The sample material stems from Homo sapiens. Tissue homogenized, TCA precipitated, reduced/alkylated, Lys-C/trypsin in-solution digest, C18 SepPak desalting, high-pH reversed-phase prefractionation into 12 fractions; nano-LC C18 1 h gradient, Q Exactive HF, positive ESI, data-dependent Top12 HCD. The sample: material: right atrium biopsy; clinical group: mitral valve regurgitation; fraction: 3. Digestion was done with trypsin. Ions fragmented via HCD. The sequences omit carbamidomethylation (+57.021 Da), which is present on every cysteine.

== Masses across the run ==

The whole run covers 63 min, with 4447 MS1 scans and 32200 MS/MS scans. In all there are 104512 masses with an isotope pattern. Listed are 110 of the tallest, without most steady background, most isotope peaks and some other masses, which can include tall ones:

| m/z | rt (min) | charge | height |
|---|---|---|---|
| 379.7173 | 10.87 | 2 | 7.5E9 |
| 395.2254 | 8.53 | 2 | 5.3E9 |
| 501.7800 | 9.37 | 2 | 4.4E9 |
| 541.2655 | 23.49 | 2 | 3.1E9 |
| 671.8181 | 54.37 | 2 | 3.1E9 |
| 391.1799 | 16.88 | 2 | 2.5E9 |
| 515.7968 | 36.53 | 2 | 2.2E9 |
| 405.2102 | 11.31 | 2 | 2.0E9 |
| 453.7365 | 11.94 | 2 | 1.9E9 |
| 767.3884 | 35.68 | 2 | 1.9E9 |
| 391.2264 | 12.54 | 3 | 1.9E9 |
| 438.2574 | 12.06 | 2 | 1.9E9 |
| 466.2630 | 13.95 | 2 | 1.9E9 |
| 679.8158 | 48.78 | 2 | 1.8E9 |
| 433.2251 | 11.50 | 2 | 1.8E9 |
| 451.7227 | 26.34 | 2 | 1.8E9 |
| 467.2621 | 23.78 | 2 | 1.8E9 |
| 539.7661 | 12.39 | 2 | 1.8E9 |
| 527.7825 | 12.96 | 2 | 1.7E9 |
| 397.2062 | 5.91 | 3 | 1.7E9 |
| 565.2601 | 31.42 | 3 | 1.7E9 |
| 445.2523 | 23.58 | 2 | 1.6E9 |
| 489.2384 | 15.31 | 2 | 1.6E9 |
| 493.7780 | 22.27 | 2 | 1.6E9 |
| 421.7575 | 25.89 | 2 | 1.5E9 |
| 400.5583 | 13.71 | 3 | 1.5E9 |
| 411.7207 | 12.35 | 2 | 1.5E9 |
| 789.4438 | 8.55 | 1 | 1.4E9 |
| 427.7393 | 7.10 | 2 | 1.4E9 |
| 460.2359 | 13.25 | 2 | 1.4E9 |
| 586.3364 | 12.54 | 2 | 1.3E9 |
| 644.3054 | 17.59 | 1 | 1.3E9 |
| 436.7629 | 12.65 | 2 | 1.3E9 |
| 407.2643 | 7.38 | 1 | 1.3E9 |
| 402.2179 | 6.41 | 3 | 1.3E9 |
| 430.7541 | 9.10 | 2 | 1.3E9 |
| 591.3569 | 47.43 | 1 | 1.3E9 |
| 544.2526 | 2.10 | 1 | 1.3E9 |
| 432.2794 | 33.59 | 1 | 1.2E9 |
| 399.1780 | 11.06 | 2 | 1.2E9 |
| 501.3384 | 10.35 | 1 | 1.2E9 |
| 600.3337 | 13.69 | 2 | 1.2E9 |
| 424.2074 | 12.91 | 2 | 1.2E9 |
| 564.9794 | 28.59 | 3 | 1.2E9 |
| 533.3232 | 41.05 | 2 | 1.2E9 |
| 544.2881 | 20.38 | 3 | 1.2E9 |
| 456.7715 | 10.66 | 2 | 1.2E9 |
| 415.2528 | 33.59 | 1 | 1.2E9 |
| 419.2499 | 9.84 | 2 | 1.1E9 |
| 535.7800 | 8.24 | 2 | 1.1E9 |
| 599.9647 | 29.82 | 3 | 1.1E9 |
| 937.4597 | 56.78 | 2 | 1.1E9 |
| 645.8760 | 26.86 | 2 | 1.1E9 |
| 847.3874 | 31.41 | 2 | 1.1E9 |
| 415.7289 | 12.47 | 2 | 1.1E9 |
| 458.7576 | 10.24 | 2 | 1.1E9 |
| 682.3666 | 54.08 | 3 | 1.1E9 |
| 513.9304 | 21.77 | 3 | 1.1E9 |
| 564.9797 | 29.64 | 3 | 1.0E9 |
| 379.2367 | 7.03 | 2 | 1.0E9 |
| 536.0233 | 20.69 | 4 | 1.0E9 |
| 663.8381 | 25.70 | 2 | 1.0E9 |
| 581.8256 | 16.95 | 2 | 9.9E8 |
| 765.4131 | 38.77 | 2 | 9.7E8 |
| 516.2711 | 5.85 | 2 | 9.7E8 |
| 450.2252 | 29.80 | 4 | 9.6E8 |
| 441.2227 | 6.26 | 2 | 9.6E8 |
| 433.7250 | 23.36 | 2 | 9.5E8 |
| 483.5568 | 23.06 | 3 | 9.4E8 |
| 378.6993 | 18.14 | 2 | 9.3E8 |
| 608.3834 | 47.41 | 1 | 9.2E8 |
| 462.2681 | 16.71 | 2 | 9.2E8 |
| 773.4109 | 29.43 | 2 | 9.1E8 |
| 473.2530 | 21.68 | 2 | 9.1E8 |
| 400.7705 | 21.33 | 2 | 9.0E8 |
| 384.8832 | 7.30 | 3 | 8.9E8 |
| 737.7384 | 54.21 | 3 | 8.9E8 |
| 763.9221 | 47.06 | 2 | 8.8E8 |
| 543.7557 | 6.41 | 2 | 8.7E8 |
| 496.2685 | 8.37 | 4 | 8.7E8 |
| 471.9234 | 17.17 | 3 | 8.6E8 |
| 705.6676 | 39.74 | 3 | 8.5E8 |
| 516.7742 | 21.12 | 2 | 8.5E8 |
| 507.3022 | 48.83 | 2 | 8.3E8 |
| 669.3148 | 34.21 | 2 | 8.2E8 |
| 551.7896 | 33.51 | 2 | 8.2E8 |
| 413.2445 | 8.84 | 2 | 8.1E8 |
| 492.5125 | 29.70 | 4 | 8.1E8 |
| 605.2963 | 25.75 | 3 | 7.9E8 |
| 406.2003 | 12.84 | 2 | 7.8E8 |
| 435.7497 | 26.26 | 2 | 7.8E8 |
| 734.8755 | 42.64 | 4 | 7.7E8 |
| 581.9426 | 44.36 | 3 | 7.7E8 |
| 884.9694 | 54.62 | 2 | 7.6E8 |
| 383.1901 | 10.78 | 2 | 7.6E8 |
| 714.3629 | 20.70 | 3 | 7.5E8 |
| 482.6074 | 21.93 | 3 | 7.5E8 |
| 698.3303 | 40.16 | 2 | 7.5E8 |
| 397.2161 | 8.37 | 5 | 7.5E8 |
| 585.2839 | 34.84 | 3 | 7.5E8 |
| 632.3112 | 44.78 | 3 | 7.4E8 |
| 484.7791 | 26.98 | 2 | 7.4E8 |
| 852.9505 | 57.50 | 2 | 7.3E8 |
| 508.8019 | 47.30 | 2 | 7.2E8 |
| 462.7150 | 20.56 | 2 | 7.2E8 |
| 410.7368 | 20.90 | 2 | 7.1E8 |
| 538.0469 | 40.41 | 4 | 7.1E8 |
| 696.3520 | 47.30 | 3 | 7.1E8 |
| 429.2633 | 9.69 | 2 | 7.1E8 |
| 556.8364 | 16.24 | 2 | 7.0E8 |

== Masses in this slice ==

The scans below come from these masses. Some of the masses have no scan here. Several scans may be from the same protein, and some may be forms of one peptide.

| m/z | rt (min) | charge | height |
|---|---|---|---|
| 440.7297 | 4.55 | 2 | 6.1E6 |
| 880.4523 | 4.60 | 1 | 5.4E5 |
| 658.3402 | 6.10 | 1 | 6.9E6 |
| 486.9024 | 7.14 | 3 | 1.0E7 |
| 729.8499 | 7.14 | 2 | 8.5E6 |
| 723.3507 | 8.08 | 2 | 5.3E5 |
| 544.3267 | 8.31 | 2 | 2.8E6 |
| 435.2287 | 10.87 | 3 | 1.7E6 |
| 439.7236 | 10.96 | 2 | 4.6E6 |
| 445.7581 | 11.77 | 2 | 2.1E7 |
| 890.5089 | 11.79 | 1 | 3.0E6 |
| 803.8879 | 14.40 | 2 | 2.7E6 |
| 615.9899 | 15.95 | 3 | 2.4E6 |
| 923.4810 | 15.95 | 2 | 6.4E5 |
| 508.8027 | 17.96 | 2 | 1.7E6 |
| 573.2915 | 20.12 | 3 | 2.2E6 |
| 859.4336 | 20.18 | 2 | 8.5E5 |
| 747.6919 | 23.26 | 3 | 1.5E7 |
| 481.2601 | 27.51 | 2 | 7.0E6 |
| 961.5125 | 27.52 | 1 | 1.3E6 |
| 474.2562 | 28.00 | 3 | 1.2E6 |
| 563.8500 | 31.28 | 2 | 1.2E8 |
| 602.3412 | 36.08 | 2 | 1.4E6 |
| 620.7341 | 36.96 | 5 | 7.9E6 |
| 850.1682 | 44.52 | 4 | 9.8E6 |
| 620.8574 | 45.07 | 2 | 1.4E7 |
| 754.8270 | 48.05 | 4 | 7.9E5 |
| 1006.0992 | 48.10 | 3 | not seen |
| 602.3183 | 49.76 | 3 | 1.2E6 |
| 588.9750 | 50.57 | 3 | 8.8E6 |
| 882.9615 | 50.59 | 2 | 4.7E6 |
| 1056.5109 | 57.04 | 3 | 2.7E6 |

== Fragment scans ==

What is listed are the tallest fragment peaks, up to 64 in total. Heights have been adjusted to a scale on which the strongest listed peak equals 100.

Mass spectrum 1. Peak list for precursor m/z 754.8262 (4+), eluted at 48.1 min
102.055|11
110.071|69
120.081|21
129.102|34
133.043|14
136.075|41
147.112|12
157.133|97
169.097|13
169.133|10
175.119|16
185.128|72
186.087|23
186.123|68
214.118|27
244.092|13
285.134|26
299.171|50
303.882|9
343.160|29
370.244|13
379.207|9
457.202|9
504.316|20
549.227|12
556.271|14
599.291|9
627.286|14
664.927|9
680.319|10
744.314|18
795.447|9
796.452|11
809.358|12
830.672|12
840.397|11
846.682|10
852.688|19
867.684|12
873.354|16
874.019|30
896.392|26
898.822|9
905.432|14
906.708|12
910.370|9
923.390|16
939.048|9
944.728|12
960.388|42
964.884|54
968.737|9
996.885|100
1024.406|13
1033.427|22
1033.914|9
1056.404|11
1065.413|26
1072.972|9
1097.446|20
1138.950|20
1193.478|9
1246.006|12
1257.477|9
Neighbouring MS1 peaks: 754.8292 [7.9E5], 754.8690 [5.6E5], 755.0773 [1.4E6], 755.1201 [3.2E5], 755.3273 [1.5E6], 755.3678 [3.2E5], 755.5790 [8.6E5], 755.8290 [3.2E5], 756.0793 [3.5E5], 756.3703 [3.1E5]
Ranking:
- LANVENVFHPVECSYCHSESMM(ox)GFR	0.55
- LANVENVFHPVECSYCHSESM(ox)MGFR	0.45
Localization is not certain.
From: Dystrobrevin alpha (DTNA, Q9Y4J8)
Peak labels for the leading candidate: 102.055: imm E; 110.071: imm H; 120.081: imm F; 133.043: imm C(cam); 136.075: imm Y; 157.133: a2; 175.119: y1; 185.128: b2; 186.087: internal AN; 186.123: internal NV-CO; 214.118: internal NV; 244.092: internal EN; 285.134: internal FH; 299.171: b3; 343.160: internal NVE; 379.207: y3; 457.202: internal NVEN; 549.227: y9^2+; 664.927: y16^3+; 680.319: y6-CH4SO; 744.314: y6; 809.358: y7-CH4SO; 830.672: y20^3+; 873.354: y7; 896.392: y8-CH4SO; 898.822: y14^2+; 906.708: y22^3+; 944.728: y23^3+; 960.388: y8; 964.884: y16-CH4SO^2+; 996.885: y16^2+; 1056.404: y17-H2O^2+; 1065.413: y17^2+; 1097.446: y9; 1138.950: y18^2+; 1193.478: y10-CH4SO; 1257.477: y10

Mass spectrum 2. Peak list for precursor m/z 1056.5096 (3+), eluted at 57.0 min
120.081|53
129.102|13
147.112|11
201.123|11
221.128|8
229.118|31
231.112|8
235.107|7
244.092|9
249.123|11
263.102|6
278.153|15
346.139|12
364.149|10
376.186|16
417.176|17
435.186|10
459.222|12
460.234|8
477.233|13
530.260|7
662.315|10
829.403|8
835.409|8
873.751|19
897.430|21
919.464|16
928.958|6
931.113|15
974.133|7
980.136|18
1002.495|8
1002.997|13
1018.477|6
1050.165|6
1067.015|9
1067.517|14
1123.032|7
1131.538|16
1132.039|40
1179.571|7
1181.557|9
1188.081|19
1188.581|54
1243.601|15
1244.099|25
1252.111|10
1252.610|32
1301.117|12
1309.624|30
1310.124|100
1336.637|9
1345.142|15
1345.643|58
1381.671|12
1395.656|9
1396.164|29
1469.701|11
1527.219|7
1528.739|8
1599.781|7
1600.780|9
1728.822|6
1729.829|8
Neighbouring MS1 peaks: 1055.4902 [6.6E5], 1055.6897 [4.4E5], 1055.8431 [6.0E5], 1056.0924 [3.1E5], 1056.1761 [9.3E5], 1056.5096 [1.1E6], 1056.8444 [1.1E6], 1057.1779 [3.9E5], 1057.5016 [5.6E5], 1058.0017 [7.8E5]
Ranking: not identified

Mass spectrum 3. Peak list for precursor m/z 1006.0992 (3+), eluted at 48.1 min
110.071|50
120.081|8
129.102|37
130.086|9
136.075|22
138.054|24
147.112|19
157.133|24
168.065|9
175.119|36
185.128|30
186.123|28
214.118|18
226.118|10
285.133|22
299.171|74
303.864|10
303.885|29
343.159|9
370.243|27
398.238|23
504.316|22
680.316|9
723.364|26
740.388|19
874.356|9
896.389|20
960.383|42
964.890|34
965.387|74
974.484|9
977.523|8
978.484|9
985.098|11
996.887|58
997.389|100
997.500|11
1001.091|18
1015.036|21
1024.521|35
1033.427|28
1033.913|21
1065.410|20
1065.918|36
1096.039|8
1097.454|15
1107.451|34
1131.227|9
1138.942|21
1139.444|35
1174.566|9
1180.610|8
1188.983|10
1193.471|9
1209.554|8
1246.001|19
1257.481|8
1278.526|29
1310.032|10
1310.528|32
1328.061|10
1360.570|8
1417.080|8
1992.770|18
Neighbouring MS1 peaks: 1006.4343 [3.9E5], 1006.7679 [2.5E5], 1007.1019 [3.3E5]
Ranking:
- LANVENVFHPVECSYCHSESM(ox)MGFR	0.55
- LANVENVFHPVECSYCHSESMM(ox)GFR	0.35
Localization is not certain.
From: Dystrobrevin alpha (DTNA, Q9Y4J8)
Peak labels for the leading candidate: 110.071: imm H; 120.081: imm F; 136.075: imm Y; 157.133: a2; 175.119: y1; 185.128: b2; 299.171: b3; 343.159: internal NVE; 370.243: a4; 398.238: b4; 680.316: y6-CH4SO; 723.364: b7-NH3; 740.388: b7; 896.389: y8-CH4SO; 960.383: y8; 964.890: y16-CH4SO^2+; 965.387: y16-CH4SO^2+ M+1; 996.887: y16^2+; 997.389: y16^2+ M+1; 1024.521: b9; 1065.410: y17^2+; 1065.918: y17^2+ M+1; 1097.454: y9; 1138.942: y18^2+; 1139.444: y18^2+ M+1; 1257.481: y10; 1310.032: y21^2+; 1310.528: b22-H2O^2+; 1992.770: y16

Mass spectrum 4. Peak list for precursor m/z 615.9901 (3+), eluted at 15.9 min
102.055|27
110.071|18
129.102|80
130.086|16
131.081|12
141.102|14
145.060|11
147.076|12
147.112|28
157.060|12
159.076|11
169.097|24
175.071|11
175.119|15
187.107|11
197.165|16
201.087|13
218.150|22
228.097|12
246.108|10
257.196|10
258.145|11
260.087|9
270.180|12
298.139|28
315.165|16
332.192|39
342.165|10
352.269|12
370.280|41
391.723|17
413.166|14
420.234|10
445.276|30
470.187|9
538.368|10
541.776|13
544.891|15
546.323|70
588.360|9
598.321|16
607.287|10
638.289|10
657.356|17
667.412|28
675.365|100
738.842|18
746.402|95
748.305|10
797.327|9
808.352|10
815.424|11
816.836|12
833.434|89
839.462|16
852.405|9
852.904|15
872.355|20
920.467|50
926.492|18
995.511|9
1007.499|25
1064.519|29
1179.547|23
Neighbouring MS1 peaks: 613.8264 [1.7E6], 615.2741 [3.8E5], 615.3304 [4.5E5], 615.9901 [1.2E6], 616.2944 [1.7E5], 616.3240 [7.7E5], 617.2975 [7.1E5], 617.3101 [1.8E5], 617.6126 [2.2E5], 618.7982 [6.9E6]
Ranking:
- KKLPAEN(deam)GSSSAETLNAK	0.99
From: Myosin light chain kinase, smooth muscle (MYLK, Q15746)
Peak labels: 102.055: imm E; 129.102: b2^2+; 130.086: y1-NH3; 131.081: internal SA-CO; 141.102: internal PA-CO; 145.060: internal GS; 147.076: internal SS-CO; 147.112: y1; 157.060: internal SS-H2O; 159.076: internal SA; 169.097: internal PA; 175.071: internal SS; 201.087: internal AE; 218.150: y2; 228.097: internal SSA-H2O; 246.108: internal SSA; 257.196: b2; 260.087: internal N(deam)GS; 298.139: internal PAE; 315.165: y3-NH3; 332.192: y3; 352.269: b3-H2O; 370.280: b3; 391.723: b7^2+; 413.166: internal PAEN(deam); 420.234: b8^2+; 445.276: y4; 470.187: internal PAEN(deam)G; 538.368: b5; 541.776: b11-H2O^2+; 546.323: y5; 657.356: y6-H2O; 667.412: b6; 675.365: y6; 738.842: y15^2+; 746.402: y7; 815.424: y8-H2O; 833.434: y8; 839.462: b8; 920.467: y9; 926.492: b9; 995.511: b10-H2O; 1007.499: y10; 1064.519: y11; 1179.547: y12

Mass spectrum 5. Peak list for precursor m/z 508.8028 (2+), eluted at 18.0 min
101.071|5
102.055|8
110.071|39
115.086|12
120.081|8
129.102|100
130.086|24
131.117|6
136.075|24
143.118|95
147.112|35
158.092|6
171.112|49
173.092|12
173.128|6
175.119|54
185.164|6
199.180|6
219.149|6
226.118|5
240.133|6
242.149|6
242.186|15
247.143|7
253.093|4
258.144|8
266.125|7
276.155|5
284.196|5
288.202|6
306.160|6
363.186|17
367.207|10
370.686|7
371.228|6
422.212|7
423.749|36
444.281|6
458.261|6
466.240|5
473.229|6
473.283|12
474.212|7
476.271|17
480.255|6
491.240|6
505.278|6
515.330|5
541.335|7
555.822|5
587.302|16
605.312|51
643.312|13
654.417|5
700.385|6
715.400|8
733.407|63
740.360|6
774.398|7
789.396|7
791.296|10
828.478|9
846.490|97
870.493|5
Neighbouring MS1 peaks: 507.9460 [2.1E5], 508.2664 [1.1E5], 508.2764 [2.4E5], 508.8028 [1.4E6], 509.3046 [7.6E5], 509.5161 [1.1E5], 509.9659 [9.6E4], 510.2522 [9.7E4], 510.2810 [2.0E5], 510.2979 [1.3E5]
Ranking:
- AVLKELSEK	0.99
From: Optineurin (OPTN, Q96CV9)
Peak labels: 102.055: imm E; 129.102: y1-H2O; 130.086: y1-NH3; 143.118: a2; 147.112: y1; 171.112: b2; 242.186: internal LK; 258.144: y2-H2O; 276.155: y2; 284.196: b3; 363.186: y3; 367.207: y6^2+; 371.228: b7^2+; 423.749: y7^2+; 458.261: y4-H2O; 473.283: y8^2+; 476.271: y4; 541.335: b5; 587.302: y5-H2O; 605.312: y5; 654.417: b6; 715.400: y6-H2O; 733.407: y6; 828.478: y7-H2O; 846.490: y7; 870.493: b8

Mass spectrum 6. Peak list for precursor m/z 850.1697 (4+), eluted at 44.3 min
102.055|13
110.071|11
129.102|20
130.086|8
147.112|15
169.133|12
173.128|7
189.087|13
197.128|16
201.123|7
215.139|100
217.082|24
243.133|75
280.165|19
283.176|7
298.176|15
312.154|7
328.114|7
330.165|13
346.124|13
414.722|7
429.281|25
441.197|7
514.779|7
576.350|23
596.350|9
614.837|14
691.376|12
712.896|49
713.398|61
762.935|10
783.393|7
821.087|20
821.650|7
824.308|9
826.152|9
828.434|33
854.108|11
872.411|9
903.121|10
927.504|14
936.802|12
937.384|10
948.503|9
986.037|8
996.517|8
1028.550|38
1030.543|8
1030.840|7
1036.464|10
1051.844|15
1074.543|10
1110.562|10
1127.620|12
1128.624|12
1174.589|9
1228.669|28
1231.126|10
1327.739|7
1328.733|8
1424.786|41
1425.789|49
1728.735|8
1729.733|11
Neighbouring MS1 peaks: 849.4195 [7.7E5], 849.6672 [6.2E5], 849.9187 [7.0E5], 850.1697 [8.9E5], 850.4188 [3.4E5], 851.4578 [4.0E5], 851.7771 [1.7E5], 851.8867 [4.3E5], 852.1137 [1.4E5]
Ranking: no peptide assigned

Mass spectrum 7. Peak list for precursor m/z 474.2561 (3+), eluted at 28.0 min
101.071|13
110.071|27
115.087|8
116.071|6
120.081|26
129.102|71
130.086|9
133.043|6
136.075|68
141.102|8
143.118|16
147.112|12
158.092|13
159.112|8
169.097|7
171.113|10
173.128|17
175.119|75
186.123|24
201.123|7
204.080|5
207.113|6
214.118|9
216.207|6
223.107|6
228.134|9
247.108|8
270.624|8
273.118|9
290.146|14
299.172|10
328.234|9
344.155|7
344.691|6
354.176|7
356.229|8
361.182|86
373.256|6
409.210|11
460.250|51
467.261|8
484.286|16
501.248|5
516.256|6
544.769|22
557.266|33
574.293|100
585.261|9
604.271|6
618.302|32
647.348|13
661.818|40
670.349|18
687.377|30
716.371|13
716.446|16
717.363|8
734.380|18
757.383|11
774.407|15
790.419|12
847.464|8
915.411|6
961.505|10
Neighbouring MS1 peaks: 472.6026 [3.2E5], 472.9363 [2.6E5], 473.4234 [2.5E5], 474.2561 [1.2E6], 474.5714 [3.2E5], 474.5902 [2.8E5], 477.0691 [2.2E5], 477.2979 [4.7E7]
Ranking:
- GKGIQYSLNVADR	0.98
From: Dystrobrevin alpha (DTNA, Q9Y4J8)
Peak labels: 101.071: imm Q; 136.075: imm Y; 143.118: internal GI-CO; 158.092: y1-NH3; 169.097: b2-NH3; 171.113: internal GI; 173.128: internal SL-CO; 175.119: y1; 186.123: b2; 201.123: internal SL; 214.118: internal NV; 228.134: internal LN; 273.118: y2-NH3; 290.146: y2; 299.172: internal GIQ; 328.234: a4; 344.155: y3-NH3; 356.229: b4; 361.182: y3; 460.250: y4; 467.261: b5-NH3; 484.286: b5; 557.266: y5-NH3; 574.293: y5; 647.348: b6; 670.349: y6-NH3; 687.377: y6; 716.371: b7-H2O; 734.380: b7; 757.383: y7-NH3; 774.407: y7; 847.464: b8; 961.505: b9

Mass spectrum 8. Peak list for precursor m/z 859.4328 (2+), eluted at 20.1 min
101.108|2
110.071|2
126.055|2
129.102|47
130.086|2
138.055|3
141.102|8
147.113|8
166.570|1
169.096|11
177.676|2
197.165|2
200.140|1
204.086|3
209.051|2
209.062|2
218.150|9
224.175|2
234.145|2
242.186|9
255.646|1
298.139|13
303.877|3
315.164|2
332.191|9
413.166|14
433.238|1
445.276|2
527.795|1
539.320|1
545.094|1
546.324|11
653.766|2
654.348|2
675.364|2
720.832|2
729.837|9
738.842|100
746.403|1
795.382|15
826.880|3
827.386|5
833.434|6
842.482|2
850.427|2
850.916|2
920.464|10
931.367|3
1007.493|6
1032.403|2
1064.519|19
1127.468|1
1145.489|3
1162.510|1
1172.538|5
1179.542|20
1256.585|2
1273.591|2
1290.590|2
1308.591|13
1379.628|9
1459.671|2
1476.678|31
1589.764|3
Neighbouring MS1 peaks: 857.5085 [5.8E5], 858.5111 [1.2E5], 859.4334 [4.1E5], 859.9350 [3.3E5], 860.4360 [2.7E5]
Relative to scan 4, the neutral mass is about 128.10 Da lighter. The peaks in common include that scan's y6, y7, y8, y9, y10, y11, y12 and y15^2+. Moved by the same mass: that scan's b3 to 242.186 (b2 here), b6 to 539.320 (b5 here).
Ranking:
- KLPAEN(deam)GSSSAETLNAK	0.99
From: Myosin light chain kinase, smooth muscle (MYLK, Q15746)
Peak labels: 101.108: a1; 129.102: y1-H2O; 130.086: y1-NH3; 141.102: internal PA-CO; 147.113: y1; 169.096: internal PA; 200.140: y2-H2O; 218.150: y2; 224.175: b2-H2O; 242.186: b2; 298.139: internal PAE; 315.164: y3-NH3; 332.191: y3; 413.166: internal PAEN(deam); 445.276: y4; 539.320: b5; 546.324: y5; 654.348: b6; 675.364: y6; 729.837: y15-H2O^2+; 738.842: y15^2+; 746.403: y7; 795.382: y16^2+; 833.434: y8; 850.427: precursor-H2O^2+; 850.916: precursor-NH3^2+; 920.464: y9; 1007.493: y10; 1064.519: y11; 1162.510: y12-NH3; 1172.538: b12; 1179.542: y12; 1273.591: b13; 1290.590: y13-H2O; 1308.591: y13; 1379.628: y14; 1476.678: y15; 1589.764: y16

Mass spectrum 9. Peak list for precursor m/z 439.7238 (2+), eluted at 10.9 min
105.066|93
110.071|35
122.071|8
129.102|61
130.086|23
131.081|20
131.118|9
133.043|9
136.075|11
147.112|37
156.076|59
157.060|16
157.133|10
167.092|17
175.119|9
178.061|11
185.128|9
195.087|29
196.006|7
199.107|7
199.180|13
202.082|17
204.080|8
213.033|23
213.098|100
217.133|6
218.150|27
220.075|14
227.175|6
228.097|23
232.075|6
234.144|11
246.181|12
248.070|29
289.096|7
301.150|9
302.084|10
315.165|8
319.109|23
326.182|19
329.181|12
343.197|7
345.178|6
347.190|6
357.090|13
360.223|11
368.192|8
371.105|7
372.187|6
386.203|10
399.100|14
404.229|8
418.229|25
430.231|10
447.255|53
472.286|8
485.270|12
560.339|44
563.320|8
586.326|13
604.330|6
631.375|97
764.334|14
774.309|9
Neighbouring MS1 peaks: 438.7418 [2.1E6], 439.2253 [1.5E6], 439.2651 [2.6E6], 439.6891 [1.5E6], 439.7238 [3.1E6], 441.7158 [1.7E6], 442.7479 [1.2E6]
Ranking:
- SCAISNVK	0.99
From: Cytosolic 10-formyltetrahydrofolate dehydrogenase (ALDH1L1, O75891)
Peak labels: 129.102: y1-H2O; 130.086: y1-NH3; 133.043: imm C(cam); 147.112: y1; 220.075: a2; 246.181: y2; 248.070: b2; 301.150: internal SNV; 315.165: internal ISN; 319.109: b3; 343.197: y3-NH3; 360.223: y3; 386.203: internal AISN; 430.231: y4-NH3; 447.255: y4; 560.339: y5; 631.375: y6

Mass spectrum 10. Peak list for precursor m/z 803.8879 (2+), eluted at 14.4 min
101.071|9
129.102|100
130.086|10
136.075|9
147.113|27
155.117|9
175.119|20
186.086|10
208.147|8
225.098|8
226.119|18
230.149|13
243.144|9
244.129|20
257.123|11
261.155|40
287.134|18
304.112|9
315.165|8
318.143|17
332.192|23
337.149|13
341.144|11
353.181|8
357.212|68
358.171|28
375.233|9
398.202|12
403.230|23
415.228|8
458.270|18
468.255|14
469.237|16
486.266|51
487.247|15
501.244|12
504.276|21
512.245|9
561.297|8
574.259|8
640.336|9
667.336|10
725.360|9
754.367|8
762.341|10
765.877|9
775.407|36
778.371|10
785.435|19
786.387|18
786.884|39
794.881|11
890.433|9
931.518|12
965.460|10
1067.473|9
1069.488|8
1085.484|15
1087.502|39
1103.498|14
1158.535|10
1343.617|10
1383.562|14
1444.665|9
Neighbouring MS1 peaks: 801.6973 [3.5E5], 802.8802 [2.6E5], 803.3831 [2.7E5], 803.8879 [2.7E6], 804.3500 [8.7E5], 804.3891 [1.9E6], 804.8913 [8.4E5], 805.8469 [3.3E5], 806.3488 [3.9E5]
Ranking: none found

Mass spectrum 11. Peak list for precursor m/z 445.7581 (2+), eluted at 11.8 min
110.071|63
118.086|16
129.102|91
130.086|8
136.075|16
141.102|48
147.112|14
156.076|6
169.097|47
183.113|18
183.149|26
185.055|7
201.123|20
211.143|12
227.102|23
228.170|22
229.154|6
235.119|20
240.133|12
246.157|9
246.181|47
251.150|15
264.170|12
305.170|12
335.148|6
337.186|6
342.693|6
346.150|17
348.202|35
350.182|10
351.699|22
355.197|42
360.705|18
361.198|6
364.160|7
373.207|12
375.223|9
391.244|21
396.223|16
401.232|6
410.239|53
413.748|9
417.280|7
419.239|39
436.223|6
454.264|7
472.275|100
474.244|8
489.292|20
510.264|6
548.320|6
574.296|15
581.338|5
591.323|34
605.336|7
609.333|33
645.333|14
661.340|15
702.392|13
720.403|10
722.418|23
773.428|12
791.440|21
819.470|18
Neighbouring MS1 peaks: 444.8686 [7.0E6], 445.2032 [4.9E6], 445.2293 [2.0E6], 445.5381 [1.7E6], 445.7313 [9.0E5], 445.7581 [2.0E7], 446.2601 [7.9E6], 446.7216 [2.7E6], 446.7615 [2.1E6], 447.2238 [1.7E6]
Ranking:
- APLHPEKV	0.99
From: Mitochondrial disaggregase (CLPB, Q9H078)
Peak labels: 110.071: imm H; 118.086: y1; 141.102: a2; 169.097: b2; 183.149: internal PL-CO; 211.143: internal PL; 227.102: internal PE; 228.170: y2-H2O; 229.154: y2-NH3; 235.119: internal HP; 246.181: y2; 251.150: internal LH; 264.170: b3-H2O; 305.170: y5^2+; 337.186: internal PEK-H2O; 346.150: internal HPE-H2O; 348.202: internal PLH; 355.197: internal PEK; 364.160: internal HPE; 375.223: y3; 391.244: a4; 401.232: b4-H2O; 410.239: y7^2+; 419.239: b4; 454.264: y4-H2O; 472.275: y4; 574.296: internal PLHPE; 591.323: y5-H2O; 609.333: y5; 645.333: b6; 702.392: internal PLHPEK; 722.418: y6; 773.428: b7; 819.470: y7

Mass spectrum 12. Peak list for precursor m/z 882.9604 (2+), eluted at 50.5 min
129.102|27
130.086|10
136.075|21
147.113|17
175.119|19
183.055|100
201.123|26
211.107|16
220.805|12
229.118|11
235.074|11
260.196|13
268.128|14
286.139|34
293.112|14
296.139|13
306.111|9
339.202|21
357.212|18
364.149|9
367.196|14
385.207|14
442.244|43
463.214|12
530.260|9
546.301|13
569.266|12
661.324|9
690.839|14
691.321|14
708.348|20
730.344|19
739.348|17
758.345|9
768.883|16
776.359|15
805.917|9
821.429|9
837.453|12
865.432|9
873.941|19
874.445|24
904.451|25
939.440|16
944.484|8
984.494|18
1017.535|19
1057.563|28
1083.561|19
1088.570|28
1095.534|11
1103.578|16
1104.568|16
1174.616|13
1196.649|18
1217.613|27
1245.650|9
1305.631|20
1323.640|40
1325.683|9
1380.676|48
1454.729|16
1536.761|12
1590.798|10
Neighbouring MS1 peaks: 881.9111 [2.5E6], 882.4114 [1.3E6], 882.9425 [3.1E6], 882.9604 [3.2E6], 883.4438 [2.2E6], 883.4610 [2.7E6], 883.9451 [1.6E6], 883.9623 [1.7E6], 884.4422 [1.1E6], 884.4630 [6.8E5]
Ranking:
- GPREEIVYLPCIYR	0.99
From: Methanethiol oxidase (SELENBP1, Q13228)
Peak labels: 136.075: imm Y; 175.119: y1; 569.266: b5; 691.321: y5-NH3; 708.348: y5; 805.917: y12^2+; 821.429: y6; 873.941: precursor-H2O^2+; 874.445: precursor-NH3^2+; 944.484: b8; 984.494: y7; 1057.563: b9; 1083.561: y8; 1196.649: y9; 1325.683: y10; 1454.729: y11; 1590.798: b13

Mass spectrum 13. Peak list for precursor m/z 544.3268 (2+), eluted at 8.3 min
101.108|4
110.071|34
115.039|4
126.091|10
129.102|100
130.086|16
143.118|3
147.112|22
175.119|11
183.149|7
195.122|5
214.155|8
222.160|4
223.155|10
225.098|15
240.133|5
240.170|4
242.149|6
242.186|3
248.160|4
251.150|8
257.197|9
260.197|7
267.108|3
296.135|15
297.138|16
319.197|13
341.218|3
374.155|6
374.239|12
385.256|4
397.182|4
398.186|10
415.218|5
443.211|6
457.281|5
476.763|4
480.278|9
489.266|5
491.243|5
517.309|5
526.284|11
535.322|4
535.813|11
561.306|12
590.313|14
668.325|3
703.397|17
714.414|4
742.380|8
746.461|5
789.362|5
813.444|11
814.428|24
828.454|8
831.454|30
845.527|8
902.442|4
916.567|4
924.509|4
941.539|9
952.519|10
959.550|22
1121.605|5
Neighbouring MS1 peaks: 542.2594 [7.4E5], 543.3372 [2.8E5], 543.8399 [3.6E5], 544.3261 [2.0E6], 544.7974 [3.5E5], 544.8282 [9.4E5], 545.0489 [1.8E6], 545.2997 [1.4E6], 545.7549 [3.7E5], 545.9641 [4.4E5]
Ranking:
- KKQLTDNLK	0.99
From: CD109 antigen (CD109, Q6YHK3)
Peak labels: 101.108: a1; 129.102: y1-H2O; 130.086: y1-NH3; 147.112: y1; 240.170: b2-NH3; 242.186: y2-H2O; 257.197: b2; 260.197: y2; 374.239: y3; 385.256: b3; 480.278: y8^2+; 489.266: y4; 535.322: precursor-H2O^2+; 535.813: precursor-NH3^2+; 590.313: y5; 703.397: y6; 714.414: b6; 813.444: y7-H2O; 814.428: y7-NH3; 828.454: b7; 831.454: y7; 924.509: b8-NH3; 941.539: b8; 959.550: y8

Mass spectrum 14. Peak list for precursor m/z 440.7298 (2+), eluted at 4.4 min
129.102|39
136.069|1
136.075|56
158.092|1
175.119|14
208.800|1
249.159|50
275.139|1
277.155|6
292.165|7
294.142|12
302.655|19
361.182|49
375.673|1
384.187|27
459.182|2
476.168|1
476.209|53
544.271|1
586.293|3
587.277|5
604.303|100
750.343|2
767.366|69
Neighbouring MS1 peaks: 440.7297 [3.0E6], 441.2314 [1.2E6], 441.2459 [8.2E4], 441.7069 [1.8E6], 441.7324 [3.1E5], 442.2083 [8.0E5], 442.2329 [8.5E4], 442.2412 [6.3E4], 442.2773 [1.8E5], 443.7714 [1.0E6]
Ranking:
- IYKDGER	0.90
- LYKDGER	0.10
The I/L forms fit the peaks equally well.
From: cAMP-dependent protein kinase type II-alpha regulatory subunit (PRKAR2A, P13861) (or a close relative)
Peak labels for the leading candidate: 136.075: imm Y; 158.092: y1-NH3; 175.119: y1; 249.159: a2; 277.155: b2; 292.165: internal YK; 294.142: y5-NH3^2+; 302.655: y5^2+; 361.182: y3; 375.673: y6-NH3^2+; 384.187: y6^2+; 459.182: y4-NH3; 476.209: y4; 586.293: y5-H2O; 587.277: y5-NH3; 604.303: y5; 750.343: y6-NH3; 767.366: y6

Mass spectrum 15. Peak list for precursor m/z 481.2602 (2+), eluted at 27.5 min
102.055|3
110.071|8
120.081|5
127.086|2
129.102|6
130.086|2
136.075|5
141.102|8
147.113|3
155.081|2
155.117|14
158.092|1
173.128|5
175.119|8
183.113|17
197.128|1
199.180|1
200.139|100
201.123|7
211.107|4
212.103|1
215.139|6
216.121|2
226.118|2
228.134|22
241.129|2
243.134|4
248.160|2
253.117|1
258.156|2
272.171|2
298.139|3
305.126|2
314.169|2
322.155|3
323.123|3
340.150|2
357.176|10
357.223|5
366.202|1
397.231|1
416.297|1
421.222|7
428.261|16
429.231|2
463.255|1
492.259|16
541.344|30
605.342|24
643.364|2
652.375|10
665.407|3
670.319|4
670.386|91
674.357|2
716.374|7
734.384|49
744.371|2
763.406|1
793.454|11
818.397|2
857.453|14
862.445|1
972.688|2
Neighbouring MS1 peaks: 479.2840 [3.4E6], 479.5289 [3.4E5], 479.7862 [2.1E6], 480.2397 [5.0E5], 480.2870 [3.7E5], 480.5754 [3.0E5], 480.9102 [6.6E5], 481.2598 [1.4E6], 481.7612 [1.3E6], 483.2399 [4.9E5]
Ranking:
- NIELAVM(ox)R	0.99
From: Proteasome subunit alpha type-7 (PSMA7, O14818)
Peak labels: 102.055: imm E; 158.092: y1-NH3; 175.119: y1; 200.139: a2; 211.107: b2-NH3; 215.139: internal IE-CO; 228.134: b2; 243.134: internal IE; 258.156: y2-CH4SO; 305.126: y2-NH3; 314.169: internal ELA; 322.155: y2; 340.150: b3-NH3; 357.176: b3; 357.223: y3-CH4SO; 421.222: y3; 428.261: y4-CH4SO; 492.259: y4; 541.344: y5-CH4SO; 605.342: y5; 670.386: y6-CH4SO; 716.374: y6-H2O; 734.384: y6

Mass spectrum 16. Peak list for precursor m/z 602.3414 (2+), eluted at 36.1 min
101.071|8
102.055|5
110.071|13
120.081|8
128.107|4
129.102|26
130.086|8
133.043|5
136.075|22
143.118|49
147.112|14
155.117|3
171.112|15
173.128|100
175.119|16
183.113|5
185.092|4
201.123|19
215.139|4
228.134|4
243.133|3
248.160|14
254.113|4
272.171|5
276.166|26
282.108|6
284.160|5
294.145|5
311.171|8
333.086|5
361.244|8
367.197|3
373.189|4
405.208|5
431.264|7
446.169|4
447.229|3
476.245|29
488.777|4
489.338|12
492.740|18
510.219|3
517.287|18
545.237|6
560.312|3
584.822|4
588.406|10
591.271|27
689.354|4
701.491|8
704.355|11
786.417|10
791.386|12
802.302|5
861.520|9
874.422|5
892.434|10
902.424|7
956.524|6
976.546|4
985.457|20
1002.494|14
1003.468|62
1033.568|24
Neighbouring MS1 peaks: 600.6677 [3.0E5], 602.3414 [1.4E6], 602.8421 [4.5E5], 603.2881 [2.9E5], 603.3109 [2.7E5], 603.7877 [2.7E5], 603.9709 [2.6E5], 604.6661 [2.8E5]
Ranking:
- GLGDCLVKITK	0.99
From: ADP/ATP translocase 3 (SLC25A6, P12236)
Peak labels: 129.102: y1-H2O; 130.086: y1-NH3; 133.043: imm C(cam); 143.118: a2; 147.112: y1; 171.112: b2; 228.134: b3; 248.160: y2; 333.086: internal GDC; 361.244: y3; 373.189: internal CLV; 431.264: y7^2+; 446.169: internal LGDC; 488.777: y8^2+; 489.338: y4; 517.287: y9^2+; 588.406: y5; 701.491: y6; 861.520: y7; 956.524: b9; 976.546: y8; 1033.568: y9

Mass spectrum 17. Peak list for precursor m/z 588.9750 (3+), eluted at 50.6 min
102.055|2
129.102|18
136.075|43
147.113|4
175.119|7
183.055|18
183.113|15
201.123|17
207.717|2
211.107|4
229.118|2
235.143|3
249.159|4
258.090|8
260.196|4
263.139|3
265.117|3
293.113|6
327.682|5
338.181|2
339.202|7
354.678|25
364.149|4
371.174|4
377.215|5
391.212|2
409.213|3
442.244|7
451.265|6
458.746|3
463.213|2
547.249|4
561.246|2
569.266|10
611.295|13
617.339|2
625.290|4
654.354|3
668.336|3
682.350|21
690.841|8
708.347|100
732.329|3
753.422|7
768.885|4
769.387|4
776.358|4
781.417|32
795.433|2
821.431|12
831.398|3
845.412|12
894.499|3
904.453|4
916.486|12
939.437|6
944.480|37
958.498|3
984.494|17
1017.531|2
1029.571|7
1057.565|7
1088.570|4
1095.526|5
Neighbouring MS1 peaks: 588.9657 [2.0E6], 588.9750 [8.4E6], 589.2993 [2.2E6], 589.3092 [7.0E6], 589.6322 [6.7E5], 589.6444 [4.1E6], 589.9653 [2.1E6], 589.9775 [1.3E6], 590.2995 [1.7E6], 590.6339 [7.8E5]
Same neutral mass as scan 12, at another charge and at about the same time. Recurring here: that scan's b5, b8, b9, y1, y5, y6 and y7.
Ranking:
- GPREEIVYLPCIYR	0.99
From: Methanethiol oxidase (SELENBP1, Q13228)
Peak labels: 102.055: imm E; 136.075: imm Y; 175.119: y1; 235.143: internal VY-CO; 258.090: internal PC; 263.139: internal VY; 338.181: y2; 354.678: y5^2+; 371.174: internal LPC; 391.212: b7^2+; 451.265: y3; 569.266: b5; 611.295: y4; 654.354: a6; 682.350: b6; 708.347: y5; 753.422: a7; 781.417: b7; 821.431: y6; 916.486: a8; 944.480: b8; 984.494: y7; 1029.571: a9; 1057.565: b9

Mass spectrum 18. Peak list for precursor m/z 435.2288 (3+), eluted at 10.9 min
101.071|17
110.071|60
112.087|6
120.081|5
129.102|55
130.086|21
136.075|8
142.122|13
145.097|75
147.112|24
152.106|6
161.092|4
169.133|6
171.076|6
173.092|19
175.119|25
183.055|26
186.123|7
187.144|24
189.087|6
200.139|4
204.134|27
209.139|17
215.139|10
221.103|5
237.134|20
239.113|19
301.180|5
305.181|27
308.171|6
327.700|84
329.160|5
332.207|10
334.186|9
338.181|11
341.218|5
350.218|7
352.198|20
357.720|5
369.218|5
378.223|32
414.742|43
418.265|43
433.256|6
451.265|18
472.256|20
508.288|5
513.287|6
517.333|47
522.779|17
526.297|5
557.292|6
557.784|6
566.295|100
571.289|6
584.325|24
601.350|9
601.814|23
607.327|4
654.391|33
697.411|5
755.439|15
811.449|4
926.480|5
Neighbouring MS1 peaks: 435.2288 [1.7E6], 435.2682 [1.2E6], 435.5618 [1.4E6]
Ranking:
- TASTN(deam)NIAQARR	0.98
From: Guanine nucleotide-binding protein G(I)/G(S)/G(O) subunit gamma-12 (GNG12, Q9UBI6)
Peak labels: 101.071: imm Q; 112.087: imm R-NH3; 145.097: a2; 173.092: b2; 175.119: y1; 301.180: y5^2+; 357.720: y6^2+; 414.742: y7^2+; 472.256: y8^2+; 513.287: y4-NH3; 522.779: y9^2+; 557.292: y10-H2O^2+; 557.784: y10-NH3^2+; 566.295: y10^2+; 584.325: y5-NH3; 601.350: y5; 601.814: y11^2+; 697.411: y6-NH3; 811.449: y7-NH3; 926.480: y8-NH3

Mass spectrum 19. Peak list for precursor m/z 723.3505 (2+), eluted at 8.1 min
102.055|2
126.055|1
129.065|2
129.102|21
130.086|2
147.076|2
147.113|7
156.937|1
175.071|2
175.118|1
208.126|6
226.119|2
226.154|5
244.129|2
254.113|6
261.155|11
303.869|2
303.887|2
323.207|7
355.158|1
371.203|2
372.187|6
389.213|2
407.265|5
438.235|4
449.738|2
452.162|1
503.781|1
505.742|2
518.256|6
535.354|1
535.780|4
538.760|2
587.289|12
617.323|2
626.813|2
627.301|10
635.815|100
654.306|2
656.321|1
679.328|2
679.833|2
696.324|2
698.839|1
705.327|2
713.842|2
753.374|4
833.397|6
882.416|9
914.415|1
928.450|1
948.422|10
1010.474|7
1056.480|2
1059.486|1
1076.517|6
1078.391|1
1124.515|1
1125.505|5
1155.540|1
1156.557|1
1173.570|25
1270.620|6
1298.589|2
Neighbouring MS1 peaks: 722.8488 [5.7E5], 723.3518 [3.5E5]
Ranking:
- SSPPKDSEVEQNK picked at isotope +1	0.99
From: Dystrobrevin alpha (DTNA, Q9Y4J8)
Peak labels: 102.055: imm E; 129.102: y1-H2O; 130.086: y1-NH3; 147.076: a2; 147.113: y1; 175.071: b2; 226.154: internal PK; 244.129: a3; 254.113: b3-H2O; 261.155: y2; 323.207: internal PPK; 371.203: y3-H2O; 372.187: y3-NH3; 389.213: y3; 438.235: internal PPKD; 518.256: y4; 538.760: y9^2+; 587.289: y10^2+; 617.323: y5; 626.813: y11-H2O^2+; 627.301: y11-NH3^2+; 635.815: y11^2+; 654.306: internal PPKDSE; 656.321: internal PKDSEV; 679.328: y12^2+; 679.833: y12^2+ M+1; 713.842: precursor-H2O^2+; 833.397: y7; 948.422: y8; 1056.480: b10; 1059.486: y9-NH3; 1076.517: y9; 1173.570: y10; 1270.620: y11; 1298.589: b12

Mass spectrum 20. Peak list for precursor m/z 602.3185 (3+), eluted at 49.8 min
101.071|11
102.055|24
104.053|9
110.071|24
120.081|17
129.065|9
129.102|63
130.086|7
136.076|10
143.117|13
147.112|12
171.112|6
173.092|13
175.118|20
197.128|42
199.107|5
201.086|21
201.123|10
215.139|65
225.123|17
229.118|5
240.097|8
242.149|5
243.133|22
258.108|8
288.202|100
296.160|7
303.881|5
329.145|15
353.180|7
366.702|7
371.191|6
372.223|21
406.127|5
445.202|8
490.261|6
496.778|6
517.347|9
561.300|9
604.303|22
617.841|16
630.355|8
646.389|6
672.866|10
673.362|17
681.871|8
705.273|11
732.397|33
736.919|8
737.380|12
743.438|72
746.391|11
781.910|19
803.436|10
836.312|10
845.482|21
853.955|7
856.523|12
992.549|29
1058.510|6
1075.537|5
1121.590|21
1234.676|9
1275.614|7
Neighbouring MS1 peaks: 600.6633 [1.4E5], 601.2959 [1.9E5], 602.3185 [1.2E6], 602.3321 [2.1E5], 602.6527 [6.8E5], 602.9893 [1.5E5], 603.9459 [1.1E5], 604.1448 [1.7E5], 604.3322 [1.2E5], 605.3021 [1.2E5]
Ranking:
- ELAEQLEFIKNSDIR	0.99
From: Laminin subunit beta-1 (LAMB1, P07942)
Peak labels: 101.071: imm Q; 102.055: a1; 120.081: imm F; 173.092: internal AE-CO; 175.118: y1; 201.086: internal AE; 201.123: internal DI-CO; 215.139: a2; 225.123: b2-H2O; 229.118: internal DI; 240.097: internal EQ-H2O; 242.149: internal QL; 243.133: b2; 258.108: internal EQ; 288.202: y2; 296.160: b3-H2O; 329.145: internal AEQ; 353.180: internal EQL-H2O; 366.702: y6^2+; 371.191: internal EQL; 445.202: internal KNSD; 490.261: y4; 496.778: y8^2+; 561.300: y9^2+; 604.303: y5; 617.841: y10^2+; 672.866: y11-H2O^2+; 673.362: y11-NH3^2+; 681.871: y11^2+; 732.397: y6; 737.380: y12-H2O^2+; 746.391: y12^2+; 781.910: y13^2+; 845.482: y7; 992.549: y8; 1121.590: y9; 1234.676: y10

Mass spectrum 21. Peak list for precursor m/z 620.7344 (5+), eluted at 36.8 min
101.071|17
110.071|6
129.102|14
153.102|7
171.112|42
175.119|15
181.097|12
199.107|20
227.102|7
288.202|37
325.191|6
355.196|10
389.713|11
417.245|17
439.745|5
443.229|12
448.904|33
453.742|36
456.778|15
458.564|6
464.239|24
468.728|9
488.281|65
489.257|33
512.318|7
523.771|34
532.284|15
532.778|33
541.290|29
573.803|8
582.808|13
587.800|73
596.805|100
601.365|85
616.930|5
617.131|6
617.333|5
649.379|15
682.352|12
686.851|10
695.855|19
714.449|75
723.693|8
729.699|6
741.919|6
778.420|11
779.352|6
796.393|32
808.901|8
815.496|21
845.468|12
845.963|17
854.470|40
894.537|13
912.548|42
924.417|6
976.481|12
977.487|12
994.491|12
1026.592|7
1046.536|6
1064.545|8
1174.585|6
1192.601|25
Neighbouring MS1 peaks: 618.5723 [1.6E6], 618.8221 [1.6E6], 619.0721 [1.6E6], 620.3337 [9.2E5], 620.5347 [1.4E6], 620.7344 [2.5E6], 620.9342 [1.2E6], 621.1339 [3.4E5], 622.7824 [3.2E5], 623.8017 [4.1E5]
Ranking:
- LRLEHEQASQPTPEKAQQNPTLLAELR picked at isotope +2	0.99
From: Dystrobrevin alpha (DTNA, Q9Y4J8) (or a close relative)
Peak labels: 101.071: imm Q; 110.071: imm H; 171.112: internal PT-CO; 175.119: y1; 181.097: internal PT-H2O; 199.107: internal PT; 227.102: internal PE; 288.202: y2; 325.191: b5^2+; 355.196: internal PEK; 389.713: b6^2+; 417.245: y3; 453.742: b7^2+; 456.778: y8^2+; 464.239: b12^3+; 488.281: y4; 489.257: b8^2+; 512.318: b4; 523.771: b9-H2O^2+; 532.778: b9^2+; 587.800: b10-H2O^2+; 596.805: b10^2+; 601.365: y5; 616.930: precursor-NH3^5+; 617.131: precursor-NH3^5+ M+1; 617.333: precursor-NH3^5+ M+2; 649.379: b5; 682.352: internal PEKAQQ; 686.851: b12-H2O^2+; 695.855: b12^2+; 714.449: y6; 778.420: b6; 808.901: b14^2+; 815.496: y7; 845.468: y15-H2O^2+; 845.963: y15-NH3^2+; 854.470: y15^2+; 894.537: y8-H2O; 912.548: y8; 1026.592: y9; 1046.536: b9-H2O; 1064.545: b9; 1174.585: b10-H2O; 1192.601: b10

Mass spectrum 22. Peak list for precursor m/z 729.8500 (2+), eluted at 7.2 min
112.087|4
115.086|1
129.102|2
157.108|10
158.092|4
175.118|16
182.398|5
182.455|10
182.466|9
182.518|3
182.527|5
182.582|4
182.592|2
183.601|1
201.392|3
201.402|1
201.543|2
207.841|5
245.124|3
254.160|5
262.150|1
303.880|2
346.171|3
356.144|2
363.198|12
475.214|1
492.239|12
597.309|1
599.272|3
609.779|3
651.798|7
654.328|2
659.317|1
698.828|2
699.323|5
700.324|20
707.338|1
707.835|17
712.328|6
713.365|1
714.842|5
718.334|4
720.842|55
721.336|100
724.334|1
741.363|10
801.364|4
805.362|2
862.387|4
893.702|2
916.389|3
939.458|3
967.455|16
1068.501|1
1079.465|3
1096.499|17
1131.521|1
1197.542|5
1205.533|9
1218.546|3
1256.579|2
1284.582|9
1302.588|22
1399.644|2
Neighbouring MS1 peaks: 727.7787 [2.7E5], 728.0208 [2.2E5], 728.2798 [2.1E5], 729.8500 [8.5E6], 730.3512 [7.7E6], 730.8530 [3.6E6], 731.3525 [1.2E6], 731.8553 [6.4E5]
Ranking:
- RPGGTQGSPEETSR	0.99
From: Transmembrane protein 143 (TMEM143, Q96AN5)
Peak labels: 112.087: imm R-NH3; 157.108: y1-H2O; 158.092: y1-NH3; 175.118: y1; 245.124: y2-NH3; 254.160: b2; 262.150: y2; 346.171: y3-NH3; 356.144: internal PEE; 363.198: y3; 475.214: y4-NH3; 492.239: y4; 597.309: b6; 599.272: b12^2+; 651.798: y13^2+; 654.328: b7; 700.324: y6-H2O; 713.365: a8; 718.334: y6; 720.842: precursor-H2O^2+; 721.336: precursor-NH3^2+; 724.334: b8-NH3; 741.363: b8; 805.362: y7; 862.387: y8; 939.458: a10; 967.455: b10; 1068.501: a11; 1079.465: b11-NH3; 1096.499: b11; 1197.542: b12; 1205.533: y12; 1256.579: a13; 1284.582: b13; 1302.588: y13

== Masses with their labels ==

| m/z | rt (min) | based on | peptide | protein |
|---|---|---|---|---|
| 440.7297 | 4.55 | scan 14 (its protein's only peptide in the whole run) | IYKDGER | PRKAR2A (or a close relative) (rests on one peptide) |
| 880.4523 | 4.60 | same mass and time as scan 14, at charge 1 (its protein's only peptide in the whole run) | IYKDGER | PRKAR2A (or a close relative) (rests on one peptide) |
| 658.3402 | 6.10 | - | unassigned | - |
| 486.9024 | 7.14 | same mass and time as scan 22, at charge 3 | RPGGTQGSPEETSR | TMEM143 |
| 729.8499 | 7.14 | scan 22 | RPGGTQGSPEETSR | TMEM143 |
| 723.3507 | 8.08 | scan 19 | SSPPKDSEVEQNK picked at isotope +1 | DTNA |
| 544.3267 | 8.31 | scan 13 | KKQLTDNLK | CD109 |
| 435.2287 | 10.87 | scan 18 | TASTN(deam)NIAQARR | GNG12 |
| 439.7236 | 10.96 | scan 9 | SCAISNVK | ALDH1L1 |
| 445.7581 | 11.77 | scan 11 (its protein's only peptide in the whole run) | APLHPEKV | CLPB (rests on one peptide) |
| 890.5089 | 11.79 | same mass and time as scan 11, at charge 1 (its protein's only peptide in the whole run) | APLHPEKV | CLPB (rests on one peptide) |
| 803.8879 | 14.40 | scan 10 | unassigned | - |
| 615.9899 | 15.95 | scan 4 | KKLPAEN(deam)GSSSAETLNAK | MYLK |
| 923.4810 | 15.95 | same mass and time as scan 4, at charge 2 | KKLPAEN(deam)GSSSAETLNAK | MYLK |
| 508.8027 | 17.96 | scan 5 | AVLKELSEK | OPTN |
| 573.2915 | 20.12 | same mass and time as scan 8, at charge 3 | KLPAEN(deam)GSSSAETLNAK | MYLK |
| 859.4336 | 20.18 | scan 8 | KLPAEN(deam)GSSSAETLNAK | MYLK |
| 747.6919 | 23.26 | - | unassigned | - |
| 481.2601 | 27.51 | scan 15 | NIELAVM(ox)R | PSMA7 |
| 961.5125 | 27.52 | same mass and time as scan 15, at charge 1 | NIELAVM(ox)R | PSMA7 |
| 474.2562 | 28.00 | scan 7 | GKGIQYSLNVADR | DTNA |
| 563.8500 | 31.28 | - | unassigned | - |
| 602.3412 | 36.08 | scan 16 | GLGDCLVKITK | SLC25A6 |
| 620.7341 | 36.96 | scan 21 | LRLEHEQASQPTPEKAQQNPTLLAELR picked at isotope +2 | DTNA (or a close relative) |
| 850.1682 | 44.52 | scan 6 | unassigned | - |
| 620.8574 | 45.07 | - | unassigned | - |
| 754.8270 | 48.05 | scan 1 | LANVENVFHPVECSYCHSESMM(ox)GFR (site uncertain) | DTNA |
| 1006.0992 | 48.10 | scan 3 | LANVENVFHPVECSYCHSESM(ox)MGFR (site uncertain) | DTNA |
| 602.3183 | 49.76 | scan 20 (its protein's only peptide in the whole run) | ELAEQLEFIKNSDIR | LAMB1 (rests on one peptide) |
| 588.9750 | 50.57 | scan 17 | GPREEIVYLPCIYR | SELENBP1 |
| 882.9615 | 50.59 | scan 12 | GPREEIVYLPCIYR | SELENBP1 |
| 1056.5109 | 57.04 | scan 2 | unassigned | - |

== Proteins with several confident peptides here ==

- Scans 1, 3, 7, 19 and 21: 4 peptides of Dystrobrevin alpha (DTNA, Q9Y4J8). These scans cover residues 231-255, 365-377, 389-401 and 493-519 of its 743 residues. 1 of the peptides could also come from a close relative.
- Scans 4 and 8: 2 peptides of Myosin light chain kinase, smooth muscle (MYLK, Q15746). These scans cover residues 989-1006 of its 1914 residues.